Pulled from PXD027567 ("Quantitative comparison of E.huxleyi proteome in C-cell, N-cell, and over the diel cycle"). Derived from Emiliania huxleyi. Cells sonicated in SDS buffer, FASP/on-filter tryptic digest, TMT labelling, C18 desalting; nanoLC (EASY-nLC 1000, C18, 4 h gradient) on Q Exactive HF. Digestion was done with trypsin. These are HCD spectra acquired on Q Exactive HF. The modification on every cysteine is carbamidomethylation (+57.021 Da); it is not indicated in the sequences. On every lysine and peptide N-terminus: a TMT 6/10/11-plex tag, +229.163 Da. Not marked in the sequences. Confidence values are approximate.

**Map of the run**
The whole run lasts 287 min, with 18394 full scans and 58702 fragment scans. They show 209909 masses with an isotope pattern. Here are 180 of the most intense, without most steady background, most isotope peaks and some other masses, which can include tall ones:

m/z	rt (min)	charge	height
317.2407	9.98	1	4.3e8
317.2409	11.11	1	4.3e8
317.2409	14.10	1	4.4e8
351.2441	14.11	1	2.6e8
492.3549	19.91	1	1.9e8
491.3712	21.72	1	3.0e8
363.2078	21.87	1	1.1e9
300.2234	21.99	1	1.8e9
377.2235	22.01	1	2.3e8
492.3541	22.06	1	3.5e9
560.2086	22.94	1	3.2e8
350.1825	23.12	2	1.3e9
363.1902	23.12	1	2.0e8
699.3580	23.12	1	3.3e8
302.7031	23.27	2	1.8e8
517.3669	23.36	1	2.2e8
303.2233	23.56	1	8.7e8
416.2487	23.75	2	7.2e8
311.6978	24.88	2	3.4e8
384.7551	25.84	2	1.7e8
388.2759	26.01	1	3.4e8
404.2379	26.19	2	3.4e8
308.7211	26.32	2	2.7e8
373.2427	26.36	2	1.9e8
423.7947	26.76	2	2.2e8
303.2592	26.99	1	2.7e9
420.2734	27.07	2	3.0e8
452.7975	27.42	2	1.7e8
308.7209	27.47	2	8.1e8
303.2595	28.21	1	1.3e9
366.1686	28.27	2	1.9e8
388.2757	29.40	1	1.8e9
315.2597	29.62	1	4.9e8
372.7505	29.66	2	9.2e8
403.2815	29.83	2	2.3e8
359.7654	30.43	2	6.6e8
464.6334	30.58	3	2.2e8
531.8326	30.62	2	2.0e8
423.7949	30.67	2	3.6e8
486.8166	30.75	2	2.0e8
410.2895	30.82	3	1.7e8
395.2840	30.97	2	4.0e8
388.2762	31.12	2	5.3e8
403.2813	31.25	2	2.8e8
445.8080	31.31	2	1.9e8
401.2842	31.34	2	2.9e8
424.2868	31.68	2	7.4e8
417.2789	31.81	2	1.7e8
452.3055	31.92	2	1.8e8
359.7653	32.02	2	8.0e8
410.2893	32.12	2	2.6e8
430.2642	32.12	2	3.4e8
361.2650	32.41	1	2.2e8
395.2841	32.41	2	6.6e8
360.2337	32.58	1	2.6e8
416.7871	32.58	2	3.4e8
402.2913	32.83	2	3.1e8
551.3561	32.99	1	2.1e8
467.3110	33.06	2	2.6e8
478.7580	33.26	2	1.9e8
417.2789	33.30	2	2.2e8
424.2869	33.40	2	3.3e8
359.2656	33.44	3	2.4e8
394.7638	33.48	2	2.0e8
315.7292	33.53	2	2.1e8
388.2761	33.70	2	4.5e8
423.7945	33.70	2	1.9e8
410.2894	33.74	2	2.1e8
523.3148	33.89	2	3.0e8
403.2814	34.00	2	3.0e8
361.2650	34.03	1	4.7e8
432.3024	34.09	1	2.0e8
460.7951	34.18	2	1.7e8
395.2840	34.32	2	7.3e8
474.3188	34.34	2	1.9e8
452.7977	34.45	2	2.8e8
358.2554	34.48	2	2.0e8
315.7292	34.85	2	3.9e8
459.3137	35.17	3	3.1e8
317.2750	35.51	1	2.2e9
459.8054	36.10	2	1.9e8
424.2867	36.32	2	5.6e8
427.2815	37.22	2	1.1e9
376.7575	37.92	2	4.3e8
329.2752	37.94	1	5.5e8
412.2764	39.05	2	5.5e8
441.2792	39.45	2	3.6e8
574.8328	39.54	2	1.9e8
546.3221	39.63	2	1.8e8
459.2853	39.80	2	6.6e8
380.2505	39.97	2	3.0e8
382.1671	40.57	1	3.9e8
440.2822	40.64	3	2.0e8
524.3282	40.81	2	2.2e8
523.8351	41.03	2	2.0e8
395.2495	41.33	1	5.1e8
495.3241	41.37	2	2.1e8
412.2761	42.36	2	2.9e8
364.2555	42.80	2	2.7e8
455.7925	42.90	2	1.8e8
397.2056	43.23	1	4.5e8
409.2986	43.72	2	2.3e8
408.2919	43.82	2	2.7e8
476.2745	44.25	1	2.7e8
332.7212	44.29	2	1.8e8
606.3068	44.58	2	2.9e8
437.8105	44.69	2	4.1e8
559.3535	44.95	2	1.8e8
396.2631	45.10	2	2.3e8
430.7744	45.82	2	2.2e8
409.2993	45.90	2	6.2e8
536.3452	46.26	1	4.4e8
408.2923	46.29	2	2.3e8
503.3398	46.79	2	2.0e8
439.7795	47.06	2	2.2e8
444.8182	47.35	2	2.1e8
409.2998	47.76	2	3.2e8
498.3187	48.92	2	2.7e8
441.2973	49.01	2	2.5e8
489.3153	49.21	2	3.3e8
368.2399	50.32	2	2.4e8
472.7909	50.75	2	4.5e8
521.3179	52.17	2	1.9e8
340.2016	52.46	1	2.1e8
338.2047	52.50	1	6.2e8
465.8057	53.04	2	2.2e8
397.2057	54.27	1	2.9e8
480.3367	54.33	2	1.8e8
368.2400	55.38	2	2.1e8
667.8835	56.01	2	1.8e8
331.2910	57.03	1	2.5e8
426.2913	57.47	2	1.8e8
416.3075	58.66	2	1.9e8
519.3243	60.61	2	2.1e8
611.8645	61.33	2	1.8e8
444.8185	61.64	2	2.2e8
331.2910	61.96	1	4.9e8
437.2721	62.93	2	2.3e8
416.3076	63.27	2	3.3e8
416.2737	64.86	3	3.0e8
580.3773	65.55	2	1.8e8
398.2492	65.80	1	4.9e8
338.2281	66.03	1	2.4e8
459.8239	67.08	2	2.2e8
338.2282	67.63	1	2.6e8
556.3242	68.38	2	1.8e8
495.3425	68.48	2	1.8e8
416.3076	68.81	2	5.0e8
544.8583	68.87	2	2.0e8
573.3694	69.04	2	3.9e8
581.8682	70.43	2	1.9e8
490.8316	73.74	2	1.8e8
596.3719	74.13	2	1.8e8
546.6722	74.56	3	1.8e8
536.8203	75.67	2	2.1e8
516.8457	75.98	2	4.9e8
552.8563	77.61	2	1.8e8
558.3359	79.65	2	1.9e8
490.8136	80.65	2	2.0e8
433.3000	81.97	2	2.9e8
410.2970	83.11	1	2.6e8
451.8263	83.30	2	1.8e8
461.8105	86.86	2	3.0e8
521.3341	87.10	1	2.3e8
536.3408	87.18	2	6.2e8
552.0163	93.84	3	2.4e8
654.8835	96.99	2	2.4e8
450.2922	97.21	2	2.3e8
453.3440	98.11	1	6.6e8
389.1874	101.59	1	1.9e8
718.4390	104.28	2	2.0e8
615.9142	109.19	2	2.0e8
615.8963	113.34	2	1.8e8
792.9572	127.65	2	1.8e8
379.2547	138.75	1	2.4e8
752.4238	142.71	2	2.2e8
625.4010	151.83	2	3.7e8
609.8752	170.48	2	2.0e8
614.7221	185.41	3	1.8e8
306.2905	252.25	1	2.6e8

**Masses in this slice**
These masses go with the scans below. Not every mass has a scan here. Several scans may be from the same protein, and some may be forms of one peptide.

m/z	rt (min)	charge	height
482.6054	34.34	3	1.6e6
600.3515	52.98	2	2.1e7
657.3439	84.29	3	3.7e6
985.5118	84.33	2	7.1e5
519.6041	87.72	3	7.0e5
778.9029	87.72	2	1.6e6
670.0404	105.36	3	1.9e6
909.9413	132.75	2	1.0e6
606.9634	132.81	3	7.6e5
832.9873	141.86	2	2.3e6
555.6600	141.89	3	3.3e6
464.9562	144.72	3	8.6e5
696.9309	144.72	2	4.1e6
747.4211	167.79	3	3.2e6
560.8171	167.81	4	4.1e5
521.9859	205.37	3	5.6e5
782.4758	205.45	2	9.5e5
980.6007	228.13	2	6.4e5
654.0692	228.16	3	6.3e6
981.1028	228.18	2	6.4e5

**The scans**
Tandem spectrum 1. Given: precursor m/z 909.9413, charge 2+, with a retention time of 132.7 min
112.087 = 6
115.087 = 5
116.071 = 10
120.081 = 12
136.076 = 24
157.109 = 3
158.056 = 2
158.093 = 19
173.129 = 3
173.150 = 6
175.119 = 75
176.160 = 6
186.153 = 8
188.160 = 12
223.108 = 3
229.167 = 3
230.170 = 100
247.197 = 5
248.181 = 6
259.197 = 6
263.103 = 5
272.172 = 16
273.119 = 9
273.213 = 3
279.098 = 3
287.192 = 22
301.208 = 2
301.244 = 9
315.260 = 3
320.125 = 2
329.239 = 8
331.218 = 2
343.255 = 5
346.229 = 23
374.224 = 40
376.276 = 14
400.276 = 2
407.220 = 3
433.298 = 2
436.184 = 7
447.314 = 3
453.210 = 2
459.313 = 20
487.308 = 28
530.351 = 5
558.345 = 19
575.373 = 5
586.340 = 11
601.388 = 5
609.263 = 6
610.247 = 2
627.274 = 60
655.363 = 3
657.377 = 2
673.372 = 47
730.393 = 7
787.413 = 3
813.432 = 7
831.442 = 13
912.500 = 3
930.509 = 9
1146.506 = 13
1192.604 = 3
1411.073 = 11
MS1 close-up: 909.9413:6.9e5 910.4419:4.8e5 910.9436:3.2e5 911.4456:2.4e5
Explained peaks: 112.087 is immonium R-NH3 | 120.081 is immonium F | 136.076 is immonium Y | 157.109 is y1-H2O | 158.093 is y1-NH3 | 175.119 is y1 | 230.170 is intact tag | 259.197 is a1 | 263.103 is internal-FD | 273.119 is y2-NH3 | 279.098 is internal-YD | 287.192 is b1 | 346.229 is a2 | 374.224 is b2 | 436.184 is y3-NH3 | 453.210 is y3 | 459.313 is a3 | 487.308 is b3 | 530.351 is a4 | 558.345 is b4 | 609.263 is y5-H2O | 610.247 is y5-NH3 | 627.274 is y5 | 655.363 is b5-H2O | 673.372 is b5 | 730.393 is b6 | 813.432 is b7-H2O | 831.442 is b7 | 912.500 is b8-H2O | 930.509 is b8 | 1146.506 is y10 | 1192.604 is b10
Putative peptide: GSLADGTVFDSSYDR
Estimated probability: 99%
Source protein: peptidylprolyl isomerase (EHUX00137_LOCUS13067, A0A6V2PFQ0)

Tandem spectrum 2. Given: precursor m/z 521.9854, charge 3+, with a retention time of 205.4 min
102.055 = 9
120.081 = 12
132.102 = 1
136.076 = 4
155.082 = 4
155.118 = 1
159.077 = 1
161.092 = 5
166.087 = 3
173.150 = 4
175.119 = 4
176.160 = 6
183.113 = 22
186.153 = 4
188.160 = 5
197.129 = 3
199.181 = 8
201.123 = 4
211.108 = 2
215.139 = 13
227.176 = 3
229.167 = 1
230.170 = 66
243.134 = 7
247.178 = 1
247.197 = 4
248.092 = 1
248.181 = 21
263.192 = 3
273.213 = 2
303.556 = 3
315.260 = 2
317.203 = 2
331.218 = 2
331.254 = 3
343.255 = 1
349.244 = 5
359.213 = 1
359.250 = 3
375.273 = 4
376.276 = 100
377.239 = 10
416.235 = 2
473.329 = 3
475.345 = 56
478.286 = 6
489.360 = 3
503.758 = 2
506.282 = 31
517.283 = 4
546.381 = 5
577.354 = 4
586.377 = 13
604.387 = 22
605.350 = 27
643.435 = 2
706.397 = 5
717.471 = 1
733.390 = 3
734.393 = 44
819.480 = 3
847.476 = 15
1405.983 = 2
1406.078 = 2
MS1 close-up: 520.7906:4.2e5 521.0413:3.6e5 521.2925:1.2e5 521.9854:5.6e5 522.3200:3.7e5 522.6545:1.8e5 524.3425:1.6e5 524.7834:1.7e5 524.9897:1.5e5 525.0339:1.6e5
Explained peaks: 102.055 is immonium E | 120.081 is immonium F | 199.181 is internal-LL-CO | 215.139 is internal-EL-CO | 227.176 is internal-LL | 230.170 is intact tag | 243.134 is internal-EL | 349.244 is a1 | 359.250 is y1-NH3 | 376.276 is y1 | 377.239 is b1 | 475.345 is y2 | 478.286 is a2 | 506.282 is b2 | 577.354 is a3 | 586.377 is y3-H2O | 604.387 is y3 | 605.350 is b3 | 706.397 is a4 | 717.471 is y4 | 734.393 is b4 | 819.480 is a5 | 847.476 is b5
Putative peptide: FEVELLEVK
Estimated probability: 99%
Source protein: peptidylprolyl isomerase (EHUX00137_LOCUS13067, A0A6V2PFQ0)

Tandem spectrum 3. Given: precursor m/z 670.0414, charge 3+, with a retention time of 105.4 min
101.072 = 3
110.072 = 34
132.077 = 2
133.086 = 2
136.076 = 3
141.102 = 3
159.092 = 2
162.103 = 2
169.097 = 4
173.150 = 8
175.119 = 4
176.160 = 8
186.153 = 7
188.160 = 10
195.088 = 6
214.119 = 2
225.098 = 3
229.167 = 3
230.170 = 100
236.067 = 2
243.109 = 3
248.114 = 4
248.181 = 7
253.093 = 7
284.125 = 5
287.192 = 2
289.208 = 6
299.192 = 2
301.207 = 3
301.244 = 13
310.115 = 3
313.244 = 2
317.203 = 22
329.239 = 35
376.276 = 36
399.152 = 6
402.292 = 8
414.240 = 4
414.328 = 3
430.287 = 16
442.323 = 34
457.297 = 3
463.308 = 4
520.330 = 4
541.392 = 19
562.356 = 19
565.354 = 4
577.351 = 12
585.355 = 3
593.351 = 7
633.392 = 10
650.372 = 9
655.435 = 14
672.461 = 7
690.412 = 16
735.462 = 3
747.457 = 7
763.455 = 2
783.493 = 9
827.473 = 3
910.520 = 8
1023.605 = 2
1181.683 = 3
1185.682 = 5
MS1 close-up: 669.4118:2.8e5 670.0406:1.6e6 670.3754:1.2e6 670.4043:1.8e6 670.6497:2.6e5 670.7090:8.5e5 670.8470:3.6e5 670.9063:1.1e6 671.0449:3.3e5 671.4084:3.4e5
Explained peaks: 101.072 is immonium Q | 110.072 is immonium H | 141.102 is internal-PA-CO | 159.092 is immonium W | 169.097 is internal-PA | 195.088 is internal-HG | 214.119 is internal-VN | 225.098 is internal-DH-CO | 230.170 is intact tag | 243.109 is internal-NQ | 253.093 is internal-DH | 284.125 is internal-PAD | 301.244 is a1 | 310.115 is internal-DHG | 317.203 is y3++ | 329.239 is b1 | 376.276 is y1 | 399.152 is internal-PADD | 414.240 is y5++ | 414.328 is a2 | 442.323 is b2 | 541.392 is b3 | 562.356 is y2 | 633.392 is y3 | 655.435 is b4 | 690.412 is y4 | 783.493 is b5 | 827.473 is y5
Putative peptide: VIVNQPADDHGAWK
Estimated probability: 99%
Source protein: Uncharacterized protein (EMIHUDRAFT_114164, R1D0V2)

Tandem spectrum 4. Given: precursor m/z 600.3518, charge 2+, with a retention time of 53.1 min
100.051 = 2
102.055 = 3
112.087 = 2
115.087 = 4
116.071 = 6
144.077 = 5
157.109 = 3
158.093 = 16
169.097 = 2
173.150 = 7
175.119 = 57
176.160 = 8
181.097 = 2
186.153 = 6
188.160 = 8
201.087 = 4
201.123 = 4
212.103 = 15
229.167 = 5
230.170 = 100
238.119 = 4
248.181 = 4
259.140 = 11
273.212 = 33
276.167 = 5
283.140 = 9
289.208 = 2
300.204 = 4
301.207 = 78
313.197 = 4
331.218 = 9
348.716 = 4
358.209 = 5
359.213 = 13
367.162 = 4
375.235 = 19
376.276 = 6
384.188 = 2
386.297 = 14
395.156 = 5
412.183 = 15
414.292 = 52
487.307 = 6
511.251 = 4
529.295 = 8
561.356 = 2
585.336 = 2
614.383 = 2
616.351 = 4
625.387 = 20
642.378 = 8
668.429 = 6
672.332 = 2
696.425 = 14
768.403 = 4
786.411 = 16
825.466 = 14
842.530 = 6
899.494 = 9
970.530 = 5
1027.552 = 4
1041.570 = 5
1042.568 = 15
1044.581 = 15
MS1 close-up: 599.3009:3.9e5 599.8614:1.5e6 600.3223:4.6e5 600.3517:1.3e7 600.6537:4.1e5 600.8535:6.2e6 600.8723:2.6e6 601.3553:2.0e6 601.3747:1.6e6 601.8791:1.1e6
Explained peaks: 102.055 is immonium E | 112.087 is immonium R-NH3 | 157.109 is y1-H2O | 158.093 is y1-NH3 | 175.119 is y1 | 201.087 is internal-AE | 201.123 is internal-VT | 212.103 is internal-PN | 230.170 is intact tag | 259.140 is y2-NH3 | 273.212 is a1 | 276.167 is y2 | 283.140 is internal-PNA | 301.207 is b1 | 358.209 is y3-NH3 | 375.235 is y3 | 386.297 is a2 | 412.183 is internal-PNAE | 414.292 is b2 | 511.251 is internal-PNAEV | 625.387 is b4 | 668.429 is a5 | 672.332 is y6-NH3 | 696.425 is b5 | 768.403 is y7-H2O | 786.411 is y7 | 825.466 is b6 | 899.494 is y8
Putative peptide: ALPNAEVTR
Estimated probability: 99%
Source protein: Uncharacterized protein (EMIHUDRAFT_114164, R1D0V2)

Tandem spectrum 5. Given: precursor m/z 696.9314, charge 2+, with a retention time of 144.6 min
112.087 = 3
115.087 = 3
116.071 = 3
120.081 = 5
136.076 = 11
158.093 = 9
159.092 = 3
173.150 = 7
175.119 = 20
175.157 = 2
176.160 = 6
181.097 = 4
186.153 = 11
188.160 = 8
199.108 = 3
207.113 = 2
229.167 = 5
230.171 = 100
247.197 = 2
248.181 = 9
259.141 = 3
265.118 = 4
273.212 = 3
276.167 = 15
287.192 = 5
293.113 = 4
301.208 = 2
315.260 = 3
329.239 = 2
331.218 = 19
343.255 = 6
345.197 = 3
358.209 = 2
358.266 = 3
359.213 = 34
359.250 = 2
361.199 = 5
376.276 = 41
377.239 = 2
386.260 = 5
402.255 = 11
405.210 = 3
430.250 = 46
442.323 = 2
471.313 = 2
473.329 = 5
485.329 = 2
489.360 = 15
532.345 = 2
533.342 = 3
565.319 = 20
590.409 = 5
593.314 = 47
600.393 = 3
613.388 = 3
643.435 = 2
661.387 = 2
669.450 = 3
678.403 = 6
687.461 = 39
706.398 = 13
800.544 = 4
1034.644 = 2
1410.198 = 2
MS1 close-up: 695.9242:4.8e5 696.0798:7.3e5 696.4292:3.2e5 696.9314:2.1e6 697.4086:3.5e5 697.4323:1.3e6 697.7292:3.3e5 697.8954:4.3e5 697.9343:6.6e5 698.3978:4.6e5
Explained peaks: 136.076 is immonium Y | 181.097 is internal-PT-H2O | 199.108 is internal-PT | 230.171 is intact tag | 331.218 is a1 | 358.266 is y1-H2O | 359.213 is b1 | 359.250 is y1-NH3 | 376.276 is y1 | 402.255 is a2 | 430.250 is b2 | 489.360 is y2 | 565.319 is a3 | 590.409 is y3 | 593.314 is b3 | 669.450 is y4-H2O | 678.403 is a4 | 687.461 is y4 | 706.398 is b4 | 800.544 is y5 | 1034.644 is y7
Putative peptide: EAYLPTLK
Estimated probability: 99%
Source protein: Uncharacterized protein (EMIHUDRAFT_114164, R1D0V2)

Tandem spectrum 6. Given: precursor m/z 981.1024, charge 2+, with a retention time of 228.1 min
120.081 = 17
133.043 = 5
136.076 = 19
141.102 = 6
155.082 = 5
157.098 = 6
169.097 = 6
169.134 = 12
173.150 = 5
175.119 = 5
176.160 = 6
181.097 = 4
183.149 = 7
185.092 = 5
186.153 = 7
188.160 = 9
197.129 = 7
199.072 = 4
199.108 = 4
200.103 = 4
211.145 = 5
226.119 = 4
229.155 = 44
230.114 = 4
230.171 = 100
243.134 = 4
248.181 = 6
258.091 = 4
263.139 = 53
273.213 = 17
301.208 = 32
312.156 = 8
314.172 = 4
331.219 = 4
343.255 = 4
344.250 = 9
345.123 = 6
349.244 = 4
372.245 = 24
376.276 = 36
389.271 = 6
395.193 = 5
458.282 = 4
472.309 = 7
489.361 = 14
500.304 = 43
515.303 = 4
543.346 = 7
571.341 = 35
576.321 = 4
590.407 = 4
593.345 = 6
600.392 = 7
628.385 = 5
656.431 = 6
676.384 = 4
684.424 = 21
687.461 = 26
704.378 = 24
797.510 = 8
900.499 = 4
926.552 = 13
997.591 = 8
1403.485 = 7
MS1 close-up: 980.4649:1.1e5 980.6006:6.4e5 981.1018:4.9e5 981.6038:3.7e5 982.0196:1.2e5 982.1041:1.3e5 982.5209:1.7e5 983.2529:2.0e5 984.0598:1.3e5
Explained peaks: 136.076 is immonium Y | 181.097 is internal-PT-H2O | 183.149 is internal-LP-CO | 199.108 is internal-PT | 200.103 is internal-AQ | 211.145 is internal-LP | 230.171 is intact tag | 243.134 is internal-LE | 273.213 is a1 | 301.208 is b1 | 314.172 is internal-LEA | 344.250 is a2 | 372.245 is b2 | 376.276 is y1 | 472.309 is a3 | 489.361 is y2 | 500.304 is b3 | 543.346 is a4 | 571.341 is b4 | 590.407 is y3 | 656.431 is a5 | 684.424 is b5 | 687.461 is y4 | 797.510 is b6 | 926.552 is b7 | 997.591 is b8
Putative peptide: AAQALLEAYLPTLK at M+1
Estimated probability: 99%
Source protein: Uncharacterized protein (EMIHUDRAFT_114164, R1D0V2)

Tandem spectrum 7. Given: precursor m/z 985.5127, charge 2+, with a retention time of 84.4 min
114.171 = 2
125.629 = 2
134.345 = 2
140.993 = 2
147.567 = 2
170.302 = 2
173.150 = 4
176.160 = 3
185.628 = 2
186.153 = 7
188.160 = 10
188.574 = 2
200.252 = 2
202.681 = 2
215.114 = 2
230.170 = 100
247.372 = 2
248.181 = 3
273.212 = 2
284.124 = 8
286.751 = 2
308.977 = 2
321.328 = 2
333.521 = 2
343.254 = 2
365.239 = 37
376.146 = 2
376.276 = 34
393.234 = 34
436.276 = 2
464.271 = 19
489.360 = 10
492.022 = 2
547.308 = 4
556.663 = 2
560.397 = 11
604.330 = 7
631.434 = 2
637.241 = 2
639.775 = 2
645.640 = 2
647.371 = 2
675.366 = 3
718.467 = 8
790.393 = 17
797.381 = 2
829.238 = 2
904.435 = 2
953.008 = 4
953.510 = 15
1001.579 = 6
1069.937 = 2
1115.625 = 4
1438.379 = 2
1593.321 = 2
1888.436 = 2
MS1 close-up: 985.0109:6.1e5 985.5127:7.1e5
Explained peaks: 230.170 is intact tag | 284.124 is internal-PGE | 365.239 is a1 | 376.276 is y1 | 393.234 is b1 | 436.276 is a2 | 464.271 is b2 | 489.360 is y2 | 547.308 is b3-CH4SO | 560.397 is y3 | 604.330 is b4-CH4SO | 631.434 is y4 | 675.366 is b5-CH4SO | 718.467 is y5 | 790.393 is b6-CH4SO | 904.435 is b8-CH4SO | 953.008 is p-CH4SO++ | 953.510 is p-CH4SO++ 13C | 1001.579 is y8 | 1115.625 is y10
Putative peptide: YAM[Oxidation]GADGGPGESAALK at M+1
Estimated probability: 99%
Source protein: Uncharacterized protein (EMIHUDRAFT_114164, R1D0V2)

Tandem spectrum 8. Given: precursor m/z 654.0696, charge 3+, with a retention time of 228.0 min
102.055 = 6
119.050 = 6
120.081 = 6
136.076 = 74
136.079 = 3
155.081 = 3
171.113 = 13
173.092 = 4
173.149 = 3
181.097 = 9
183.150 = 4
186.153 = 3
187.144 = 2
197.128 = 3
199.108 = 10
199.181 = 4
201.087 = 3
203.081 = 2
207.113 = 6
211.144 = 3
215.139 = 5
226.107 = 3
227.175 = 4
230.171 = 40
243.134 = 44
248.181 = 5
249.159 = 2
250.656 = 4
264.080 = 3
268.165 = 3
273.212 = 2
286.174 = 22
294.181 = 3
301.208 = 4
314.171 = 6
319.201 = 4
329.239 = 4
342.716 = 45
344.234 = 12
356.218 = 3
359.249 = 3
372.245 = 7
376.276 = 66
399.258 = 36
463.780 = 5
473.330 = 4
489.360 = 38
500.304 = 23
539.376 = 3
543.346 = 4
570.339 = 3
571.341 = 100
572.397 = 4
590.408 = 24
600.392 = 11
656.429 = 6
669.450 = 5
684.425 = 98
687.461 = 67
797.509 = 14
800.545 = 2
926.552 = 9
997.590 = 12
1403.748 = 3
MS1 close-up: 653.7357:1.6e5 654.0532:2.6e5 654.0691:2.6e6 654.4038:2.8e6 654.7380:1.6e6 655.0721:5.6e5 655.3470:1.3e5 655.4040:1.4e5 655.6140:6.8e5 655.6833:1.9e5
Against scan 5, this peptide measures about 567.34 Da heavier. The peaks in common include scan 5's y1, y2, y3, y4 and y5. Moved by the same mass: that scan's b1 to 926.552 (b7 here), b2 to 997.590 (b8 here).
Explained peaks: 102.055 is immonium E | 136.076 is immonium Y | 171.113 is internal-PT-CO | 173.092 is internal-EA-CO | 181.097 is internal-PT-H2O | 183.150 is internal-LP-CO | 187.144 is internal-TL-CO | 197.128 is internal-TL-H2O | 199.108 is internal-PT | 199.181 is internal-LL-CO | 201.087 is internal-EA | 211.144 is internal-LP | 215.139 is internal-TL | 227.175 is internal-LL | 230.171 is intact tag | 243.134 is internal-LE | 273.212 is a1 | 301.208 is b1 | 314.171 is internal-LEA | 344.234 is y4++ | 356.218 is internal-LLE | 359.249 is y1-NH3 | 372.245 is b2 | 376.276 is y1 | 489.360 is y2 | 500.304 is b3 | 543.346 is a4 | 571.341 is b4 | 572.397 is y3-H2O | 590.408 is y3 | 656.429 is a5 | 669.450 is y4-H2O | 684.425 is b5 | 687.461 is y4 | 797.509 is b6 | 800.545 is y5 | 926.552 is b7 | 997.590 is b8
Putative peptide: AAQALLEAYLPTLK
Estimated probability: 99%
Source protein: Uncharacterized protein (EMIHUDRAFT_114164, R1D0V2)

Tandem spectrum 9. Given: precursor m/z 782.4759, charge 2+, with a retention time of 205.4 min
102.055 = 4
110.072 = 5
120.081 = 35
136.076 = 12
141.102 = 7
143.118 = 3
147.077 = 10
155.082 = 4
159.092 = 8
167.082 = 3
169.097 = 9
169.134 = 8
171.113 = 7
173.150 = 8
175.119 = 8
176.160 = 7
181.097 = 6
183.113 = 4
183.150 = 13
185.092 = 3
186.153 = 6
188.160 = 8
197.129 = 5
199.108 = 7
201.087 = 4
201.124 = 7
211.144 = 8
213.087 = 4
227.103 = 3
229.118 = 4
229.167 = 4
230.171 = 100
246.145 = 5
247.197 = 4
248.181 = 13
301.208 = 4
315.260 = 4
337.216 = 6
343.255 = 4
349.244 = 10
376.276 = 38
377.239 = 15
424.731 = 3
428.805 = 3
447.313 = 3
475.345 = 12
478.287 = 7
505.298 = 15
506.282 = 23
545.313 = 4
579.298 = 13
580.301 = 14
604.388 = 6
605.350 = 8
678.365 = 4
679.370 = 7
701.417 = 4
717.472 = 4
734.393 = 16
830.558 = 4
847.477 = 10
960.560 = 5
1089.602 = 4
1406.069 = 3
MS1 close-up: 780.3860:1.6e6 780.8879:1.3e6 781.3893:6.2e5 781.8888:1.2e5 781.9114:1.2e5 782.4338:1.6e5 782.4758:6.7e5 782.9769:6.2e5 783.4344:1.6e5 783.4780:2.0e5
Same neutral mass as scan 2, in a different charge state and at about the same time. The peaks in common include that scan's b2, b3, b4, b5, y1, y2, y3 and y4.
Explained peaks: 102.055 is immonium E | 120.081 is immonium F | 230.171 is intact tag | 349.244 is a1 | 376.276 is y1 | 377.239 is b1 | 475.345 is y2 | 478.287 is a2 | 506.282 is b2 | 604.388 is y3 | 605.350 is b3 | 717.472 is y4 | 734.393 is b4 | 830.558 is y5 | 847.477 is b5 | 960.560 is b6 | 1089.602 is b7
Putative peptide: FEVELLEVK
Estimated probability: 99%
Source protein: peptidylprolyl isomerase (EHUX00137_LOCUS13067, A0A6V2PFQ0)

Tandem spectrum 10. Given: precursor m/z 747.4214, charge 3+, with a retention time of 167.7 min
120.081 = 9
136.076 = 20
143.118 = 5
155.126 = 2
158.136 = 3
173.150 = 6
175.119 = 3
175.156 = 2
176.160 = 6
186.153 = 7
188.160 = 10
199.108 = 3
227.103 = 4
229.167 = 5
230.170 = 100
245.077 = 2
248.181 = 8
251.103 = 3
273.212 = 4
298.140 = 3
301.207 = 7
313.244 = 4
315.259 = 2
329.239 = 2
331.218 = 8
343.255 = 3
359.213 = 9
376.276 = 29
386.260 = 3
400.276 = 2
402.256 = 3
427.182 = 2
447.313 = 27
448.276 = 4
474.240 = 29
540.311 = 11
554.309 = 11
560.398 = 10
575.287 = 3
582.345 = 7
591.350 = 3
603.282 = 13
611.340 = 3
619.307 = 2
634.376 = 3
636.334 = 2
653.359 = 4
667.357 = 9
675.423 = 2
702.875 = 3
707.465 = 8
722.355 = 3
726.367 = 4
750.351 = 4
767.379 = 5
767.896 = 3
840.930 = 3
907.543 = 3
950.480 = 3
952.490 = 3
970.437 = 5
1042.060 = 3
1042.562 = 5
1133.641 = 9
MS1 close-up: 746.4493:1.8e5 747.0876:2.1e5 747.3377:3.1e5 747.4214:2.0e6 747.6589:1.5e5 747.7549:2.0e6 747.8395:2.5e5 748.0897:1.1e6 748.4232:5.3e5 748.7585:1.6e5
Explained peaks: 120.081 is immonium F | 230.170 is intact tag | 298.140 is internal-PEA | 331.218 is a1 | 359.213 is b1 | 376.276 is y1 | 427.182 is internal-PEAE | 447.313 is y2 | 474.240 is b2 | 554.309 is b5++ | 560.398 is y3 | 575.287 is a3 | 603.282 is b3 | 634.376 is internal-EFK | 667.357 is b7++ | 702.875 is b8++ | 707.465 is y4 | 722.355 is a4 | 750.351 is b4 | 840.930 is b10++ | 907.543 is y6 | 1133.641 is y8
Putative peptide: EDEFKPEAEFLAK
Estimated probability: 99%
Source protein: Uncharacterized protein (EMIHUDRAFT_114164, R1D0V2)

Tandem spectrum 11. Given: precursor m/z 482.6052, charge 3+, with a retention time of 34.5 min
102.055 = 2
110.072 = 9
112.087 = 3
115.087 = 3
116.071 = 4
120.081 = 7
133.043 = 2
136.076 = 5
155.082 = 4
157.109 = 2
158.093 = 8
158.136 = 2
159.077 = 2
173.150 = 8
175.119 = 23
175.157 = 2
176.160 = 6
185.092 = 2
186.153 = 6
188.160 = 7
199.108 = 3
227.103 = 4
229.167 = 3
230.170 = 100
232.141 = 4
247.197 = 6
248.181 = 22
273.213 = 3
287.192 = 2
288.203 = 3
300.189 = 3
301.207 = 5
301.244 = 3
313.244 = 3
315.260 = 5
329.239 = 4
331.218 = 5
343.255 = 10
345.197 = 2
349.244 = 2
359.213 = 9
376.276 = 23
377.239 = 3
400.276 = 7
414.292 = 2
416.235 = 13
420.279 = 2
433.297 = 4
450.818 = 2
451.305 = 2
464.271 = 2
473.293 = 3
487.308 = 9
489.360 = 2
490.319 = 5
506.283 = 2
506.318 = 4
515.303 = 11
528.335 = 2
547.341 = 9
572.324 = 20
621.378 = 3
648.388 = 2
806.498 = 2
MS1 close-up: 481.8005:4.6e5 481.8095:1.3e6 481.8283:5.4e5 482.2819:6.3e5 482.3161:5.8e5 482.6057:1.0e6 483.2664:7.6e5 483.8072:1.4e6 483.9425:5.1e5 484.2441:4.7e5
Explained peaks: none made
Putative peptide: no peptide assigned

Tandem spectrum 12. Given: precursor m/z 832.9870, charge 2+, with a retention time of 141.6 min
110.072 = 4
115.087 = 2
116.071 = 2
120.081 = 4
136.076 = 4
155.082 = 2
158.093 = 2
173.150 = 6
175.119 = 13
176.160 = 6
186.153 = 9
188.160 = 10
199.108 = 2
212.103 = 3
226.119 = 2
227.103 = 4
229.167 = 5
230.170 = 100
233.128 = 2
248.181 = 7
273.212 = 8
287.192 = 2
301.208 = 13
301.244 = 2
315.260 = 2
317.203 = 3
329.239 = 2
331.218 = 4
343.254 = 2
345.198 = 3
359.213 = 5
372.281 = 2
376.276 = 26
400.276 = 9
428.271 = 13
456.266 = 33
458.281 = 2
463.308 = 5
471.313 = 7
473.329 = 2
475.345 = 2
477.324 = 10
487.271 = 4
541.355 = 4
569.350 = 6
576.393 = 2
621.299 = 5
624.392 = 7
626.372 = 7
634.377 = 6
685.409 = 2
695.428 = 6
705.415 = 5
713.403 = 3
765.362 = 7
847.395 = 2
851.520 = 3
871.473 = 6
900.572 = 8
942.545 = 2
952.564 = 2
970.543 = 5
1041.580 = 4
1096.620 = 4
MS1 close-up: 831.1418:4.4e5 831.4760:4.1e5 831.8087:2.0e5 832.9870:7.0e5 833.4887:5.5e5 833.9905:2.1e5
Explained peaks: 120.081 is immonium F | 230.170 is intact tag | 376.276 is y1 | 428.271 is a2 | 456.266 is b2 | 477.324 is y2 | 541.355 is a3 | 569.350 is b3 | 624.392 is y3 | 626.372 is b4 | 685.409 is a5 | 695.428 is y4 | 713.403 is b5 | 851.520 is y6 | 871.473 is b7 | 942.545 is a8 | 952.564 is y7 | 970.543 is b8 | 1041.580 is b9 | 1096.620 is y9
Putative peptide: PEIGSTGVAFTK
Estimated probability: 99%
Source protein: Uncharacterized protein (EMIHUDRAFT_114164, R1D0V2)

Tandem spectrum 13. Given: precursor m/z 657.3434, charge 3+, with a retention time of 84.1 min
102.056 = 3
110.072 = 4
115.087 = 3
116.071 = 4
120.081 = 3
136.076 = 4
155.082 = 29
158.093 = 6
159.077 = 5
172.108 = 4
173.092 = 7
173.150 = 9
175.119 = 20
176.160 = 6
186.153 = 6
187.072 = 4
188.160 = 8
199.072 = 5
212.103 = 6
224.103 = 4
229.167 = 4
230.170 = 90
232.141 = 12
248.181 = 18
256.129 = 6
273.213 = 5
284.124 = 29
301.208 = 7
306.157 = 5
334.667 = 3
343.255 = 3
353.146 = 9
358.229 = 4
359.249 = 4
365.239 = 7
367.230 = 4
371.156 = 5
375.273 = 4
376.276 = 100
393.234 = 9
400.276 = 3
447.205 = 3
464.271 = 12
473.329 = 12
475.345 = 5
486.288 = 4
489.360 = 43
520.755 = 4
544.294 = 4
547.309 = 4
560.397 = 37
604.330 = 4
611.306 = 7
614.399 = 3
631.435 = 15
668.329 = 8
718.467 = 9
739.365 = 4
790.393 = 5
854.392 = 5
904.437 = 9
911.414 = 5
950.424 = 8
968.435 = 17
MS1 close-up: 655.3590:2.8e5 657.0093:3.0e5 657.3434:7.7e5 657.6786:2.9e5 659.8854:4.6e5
Explained peaks: 102.056 is immonium E | 136.076 is immonium Y | 155.082 is internal-GP | 159.077 is internal-SA | 187.072 is internal-AD | 212.103 is internal-GGP | 230.170 is intact tag | 284.124 is internal-PGE | 359.249 is y1-NH3 | 365.239 is a1 | 371.156 is internal-PGES | 376.276 is y1 | 393.234 is b1 | 464.271 is b2 | 489.360 is y2 | 547.309 is b3-CH4SO | 560.397 is y3 | 604.330 is b4-CH4SO | 611.306 is b3 | 631.435 is y4 | 668.329 is b4 | 718.467 is y5 | 739.365 is b5 | 790.393 is b6-CH4SO | 854.392 is b6 | 904.437 is b8-CH4SO | 911.414 is b7 | 950.424 is b8-H2O | 968.435 is b8
Putative peptide: YAM[Oxidation]GADGGPGESAALK at M+1
Estimated probability: 99%
Source protein: Uncharacterized protein (EMIHUDRAFT_114164, R1D0V2)

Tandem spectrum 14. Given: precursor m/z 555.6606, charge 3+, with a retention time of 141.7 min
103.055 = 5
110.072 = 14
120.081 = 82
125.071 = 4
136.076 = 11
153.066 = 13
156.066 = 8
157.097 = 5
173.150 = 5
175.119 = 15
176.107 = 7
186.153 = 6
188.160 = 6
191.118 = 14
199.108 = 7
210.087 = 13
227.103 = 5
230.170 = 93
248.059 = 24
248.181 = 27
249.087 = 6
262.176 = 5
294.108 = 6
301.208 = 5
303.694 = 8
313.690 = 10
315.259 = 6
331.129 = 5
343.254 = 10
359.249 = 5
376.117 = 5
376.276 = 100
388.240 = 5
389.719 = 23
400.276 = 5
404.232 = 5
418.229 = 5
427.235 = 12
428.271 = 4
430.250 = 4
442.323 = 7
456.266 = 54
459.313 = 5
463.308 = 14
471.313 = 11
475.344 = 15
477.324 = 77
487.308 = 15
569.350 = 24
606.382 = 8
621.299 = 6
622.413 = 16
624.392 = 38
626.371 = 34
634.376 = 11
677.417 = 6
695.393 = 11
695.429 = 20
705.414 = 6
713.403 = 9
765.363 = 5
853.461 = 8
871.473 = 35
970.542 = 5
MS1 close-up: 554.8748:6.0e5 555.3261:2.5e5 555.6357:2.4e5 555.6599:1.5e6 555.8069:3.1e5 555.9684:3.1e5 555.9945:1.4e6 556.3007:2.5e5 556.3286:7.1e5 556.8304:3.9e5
Same neutral mass as scan 12, in a different charge state and at about the same time. The peaks in common include scan 12's b4, b5, b7, b8, y1, y2, y3 and y4.
Explained peaks: 120.081 is immonium F | 157.097 is internal-GV | 230.170 is intact tag | 303.694 is y3-H2O++ | 359.249 is y1-NH3 | 376.276 is y1 | 428.271 is a2 | 456.266 is b2 | 459.313 is y2-H2O | 477.324 is y2 | 569.350 is b3 | 606.382 is y3-H2O | 624.392 is y3 | 626.371 is b4 | 677.417 is y4-H2O | 695.393 is b5-H2O | 695.429 is y4 | 713.403 is b5 | 853.461 is b7-H2O | 871.473 is b7 | 970.542 is b8
Putative peptide: PEIGSTGVAFTK
Estimated probability: 99%
Source protein: Uncharacterized protein (EMIHUDRAFT_114164, R1D0V2)

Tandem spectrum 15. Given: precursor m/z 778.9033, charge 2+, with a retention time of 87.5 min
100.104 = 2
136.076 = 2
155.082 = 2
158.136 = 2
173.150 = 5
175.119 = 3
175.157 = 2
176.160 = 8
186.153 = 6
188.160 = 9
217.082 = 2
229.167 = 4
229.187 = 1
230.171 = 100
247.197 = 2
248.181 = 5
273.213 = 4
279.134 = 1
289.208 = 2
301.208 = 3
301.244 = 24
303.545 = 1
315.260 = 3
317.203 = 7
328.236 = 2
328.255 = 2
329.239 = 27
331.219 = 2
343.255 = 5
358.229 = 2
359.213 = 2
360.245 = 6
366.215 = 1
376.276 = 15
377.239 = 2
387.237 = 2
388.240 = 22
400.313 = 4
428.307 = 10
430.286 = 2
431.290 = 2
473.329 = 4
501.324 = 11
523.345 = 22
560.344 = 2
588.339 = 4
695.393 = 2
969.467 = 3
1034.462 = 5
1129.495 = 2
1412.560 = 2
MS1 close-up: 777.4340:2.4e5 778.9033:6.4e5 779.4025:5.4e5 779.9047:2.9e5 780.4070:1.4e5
Explained peaks: 230.171 is intact tag | 301.244 is a1 | 329.239 is b1 | 376.276 is y1 | 400.313 is a2 | 428.307 is b2 | 523.345 is y2 | 560.344 is a3 | 588.339 is b3 | 695.393 is y4 | 969.467 is y7 | 1034.462 is b8 | 1129.495 is y8
Putative peptide: VVCGGCGDFK
Estimated probability: 99%
Source protein: Uncharacterized protein (EMIHUDRAFT_114164, R1D0V2)

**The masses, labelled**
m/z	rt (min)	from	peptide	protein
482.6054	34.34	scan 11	no label	-
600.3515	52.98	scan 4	ALPNAEVTR	Uncharacterized protein (R1D0V2)
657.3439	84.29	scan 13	YAM[Oxidation]GADGGPGESAALK at M+1	Uncharacterized protein (R1D0V2)
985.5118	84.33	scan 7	YAM[Oxidation]GADGGPGESAALK at M+1	Uncharacterized protein (R1D0V2)
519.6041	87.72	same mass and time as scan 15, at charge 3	VVCGGCGDFK	Uncharacterized protein (R1D0V2)
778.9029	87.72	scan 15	VVCGGCGDFK	Uncharacterized protein (R1D0V2)
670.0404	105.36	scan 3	VIVNQPADDHGAWK	Uncharacterized protein (R1D0V2)
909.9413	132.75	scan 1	GSLADGTVFDSSYDR	peptidylprolyl isomerase (A0A6V2PFQ0)
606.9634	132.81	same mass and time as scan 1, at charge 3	GSLADGTVFDSSYDR	peptidylprolyl isomerase (A0A6V2PFQ0)
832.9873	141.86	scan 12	PEIGSTGVAFTK	Uncharacterized protein (R1D0V2)
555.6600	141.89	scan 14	PEIGSTGVAFTK	Uncharacterized protein (R1D0V2)
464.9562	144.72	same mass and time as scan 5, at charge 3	EAYLPTLK	Uncharacterized protein (R1D0V2)
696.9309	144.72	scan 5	EAYLPTLK	Uncharacterized protein (R1D0V2)
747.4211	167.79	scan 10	EDEFKPEAEFLAK	Uncharacterized protein (R1D0V2)
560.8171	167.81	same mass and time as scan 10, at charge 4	EDEFKPEAEFLAK	Uncharacterized protein (R1D0V2)
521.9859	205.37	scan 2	FEVELLEVK	peptidylprolyl isomerase (A0A6V2PFQ0)
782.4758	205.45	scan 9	FEVELLEVK	peptidylprolyl isomerase (A0A6V2PFQ0)
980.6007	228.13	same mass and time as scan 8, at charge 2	AAQALLEAYLPTLK	Uncharacterized protein (R1D0V2)
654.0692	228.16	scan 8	AAQALLEAYLPTLK	Uncharacterized protein (R1D0V2)
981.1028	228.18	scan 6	AAQALLEAYLPTLK at M+1	Uncharacterized protein (R1D0V2)

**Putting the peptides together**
- Scans 1, 2 and 9: 2 peptides of peptidylprolyl isomerase (EHUX00137_LOCUS13067, A0A6V2PFQ0). These scans cover residues 186-200 and 255-263 of its 271 residues.
- Scans 3, 4, 5, 6, 7, 8, 10, 12, 13, 14 and 15: 8 peptides of Uncharacterized protein (EMIHUDRAFT_114164, R1D0V2). These scans cover residues 2-13 and 22-97 of its 117 residues.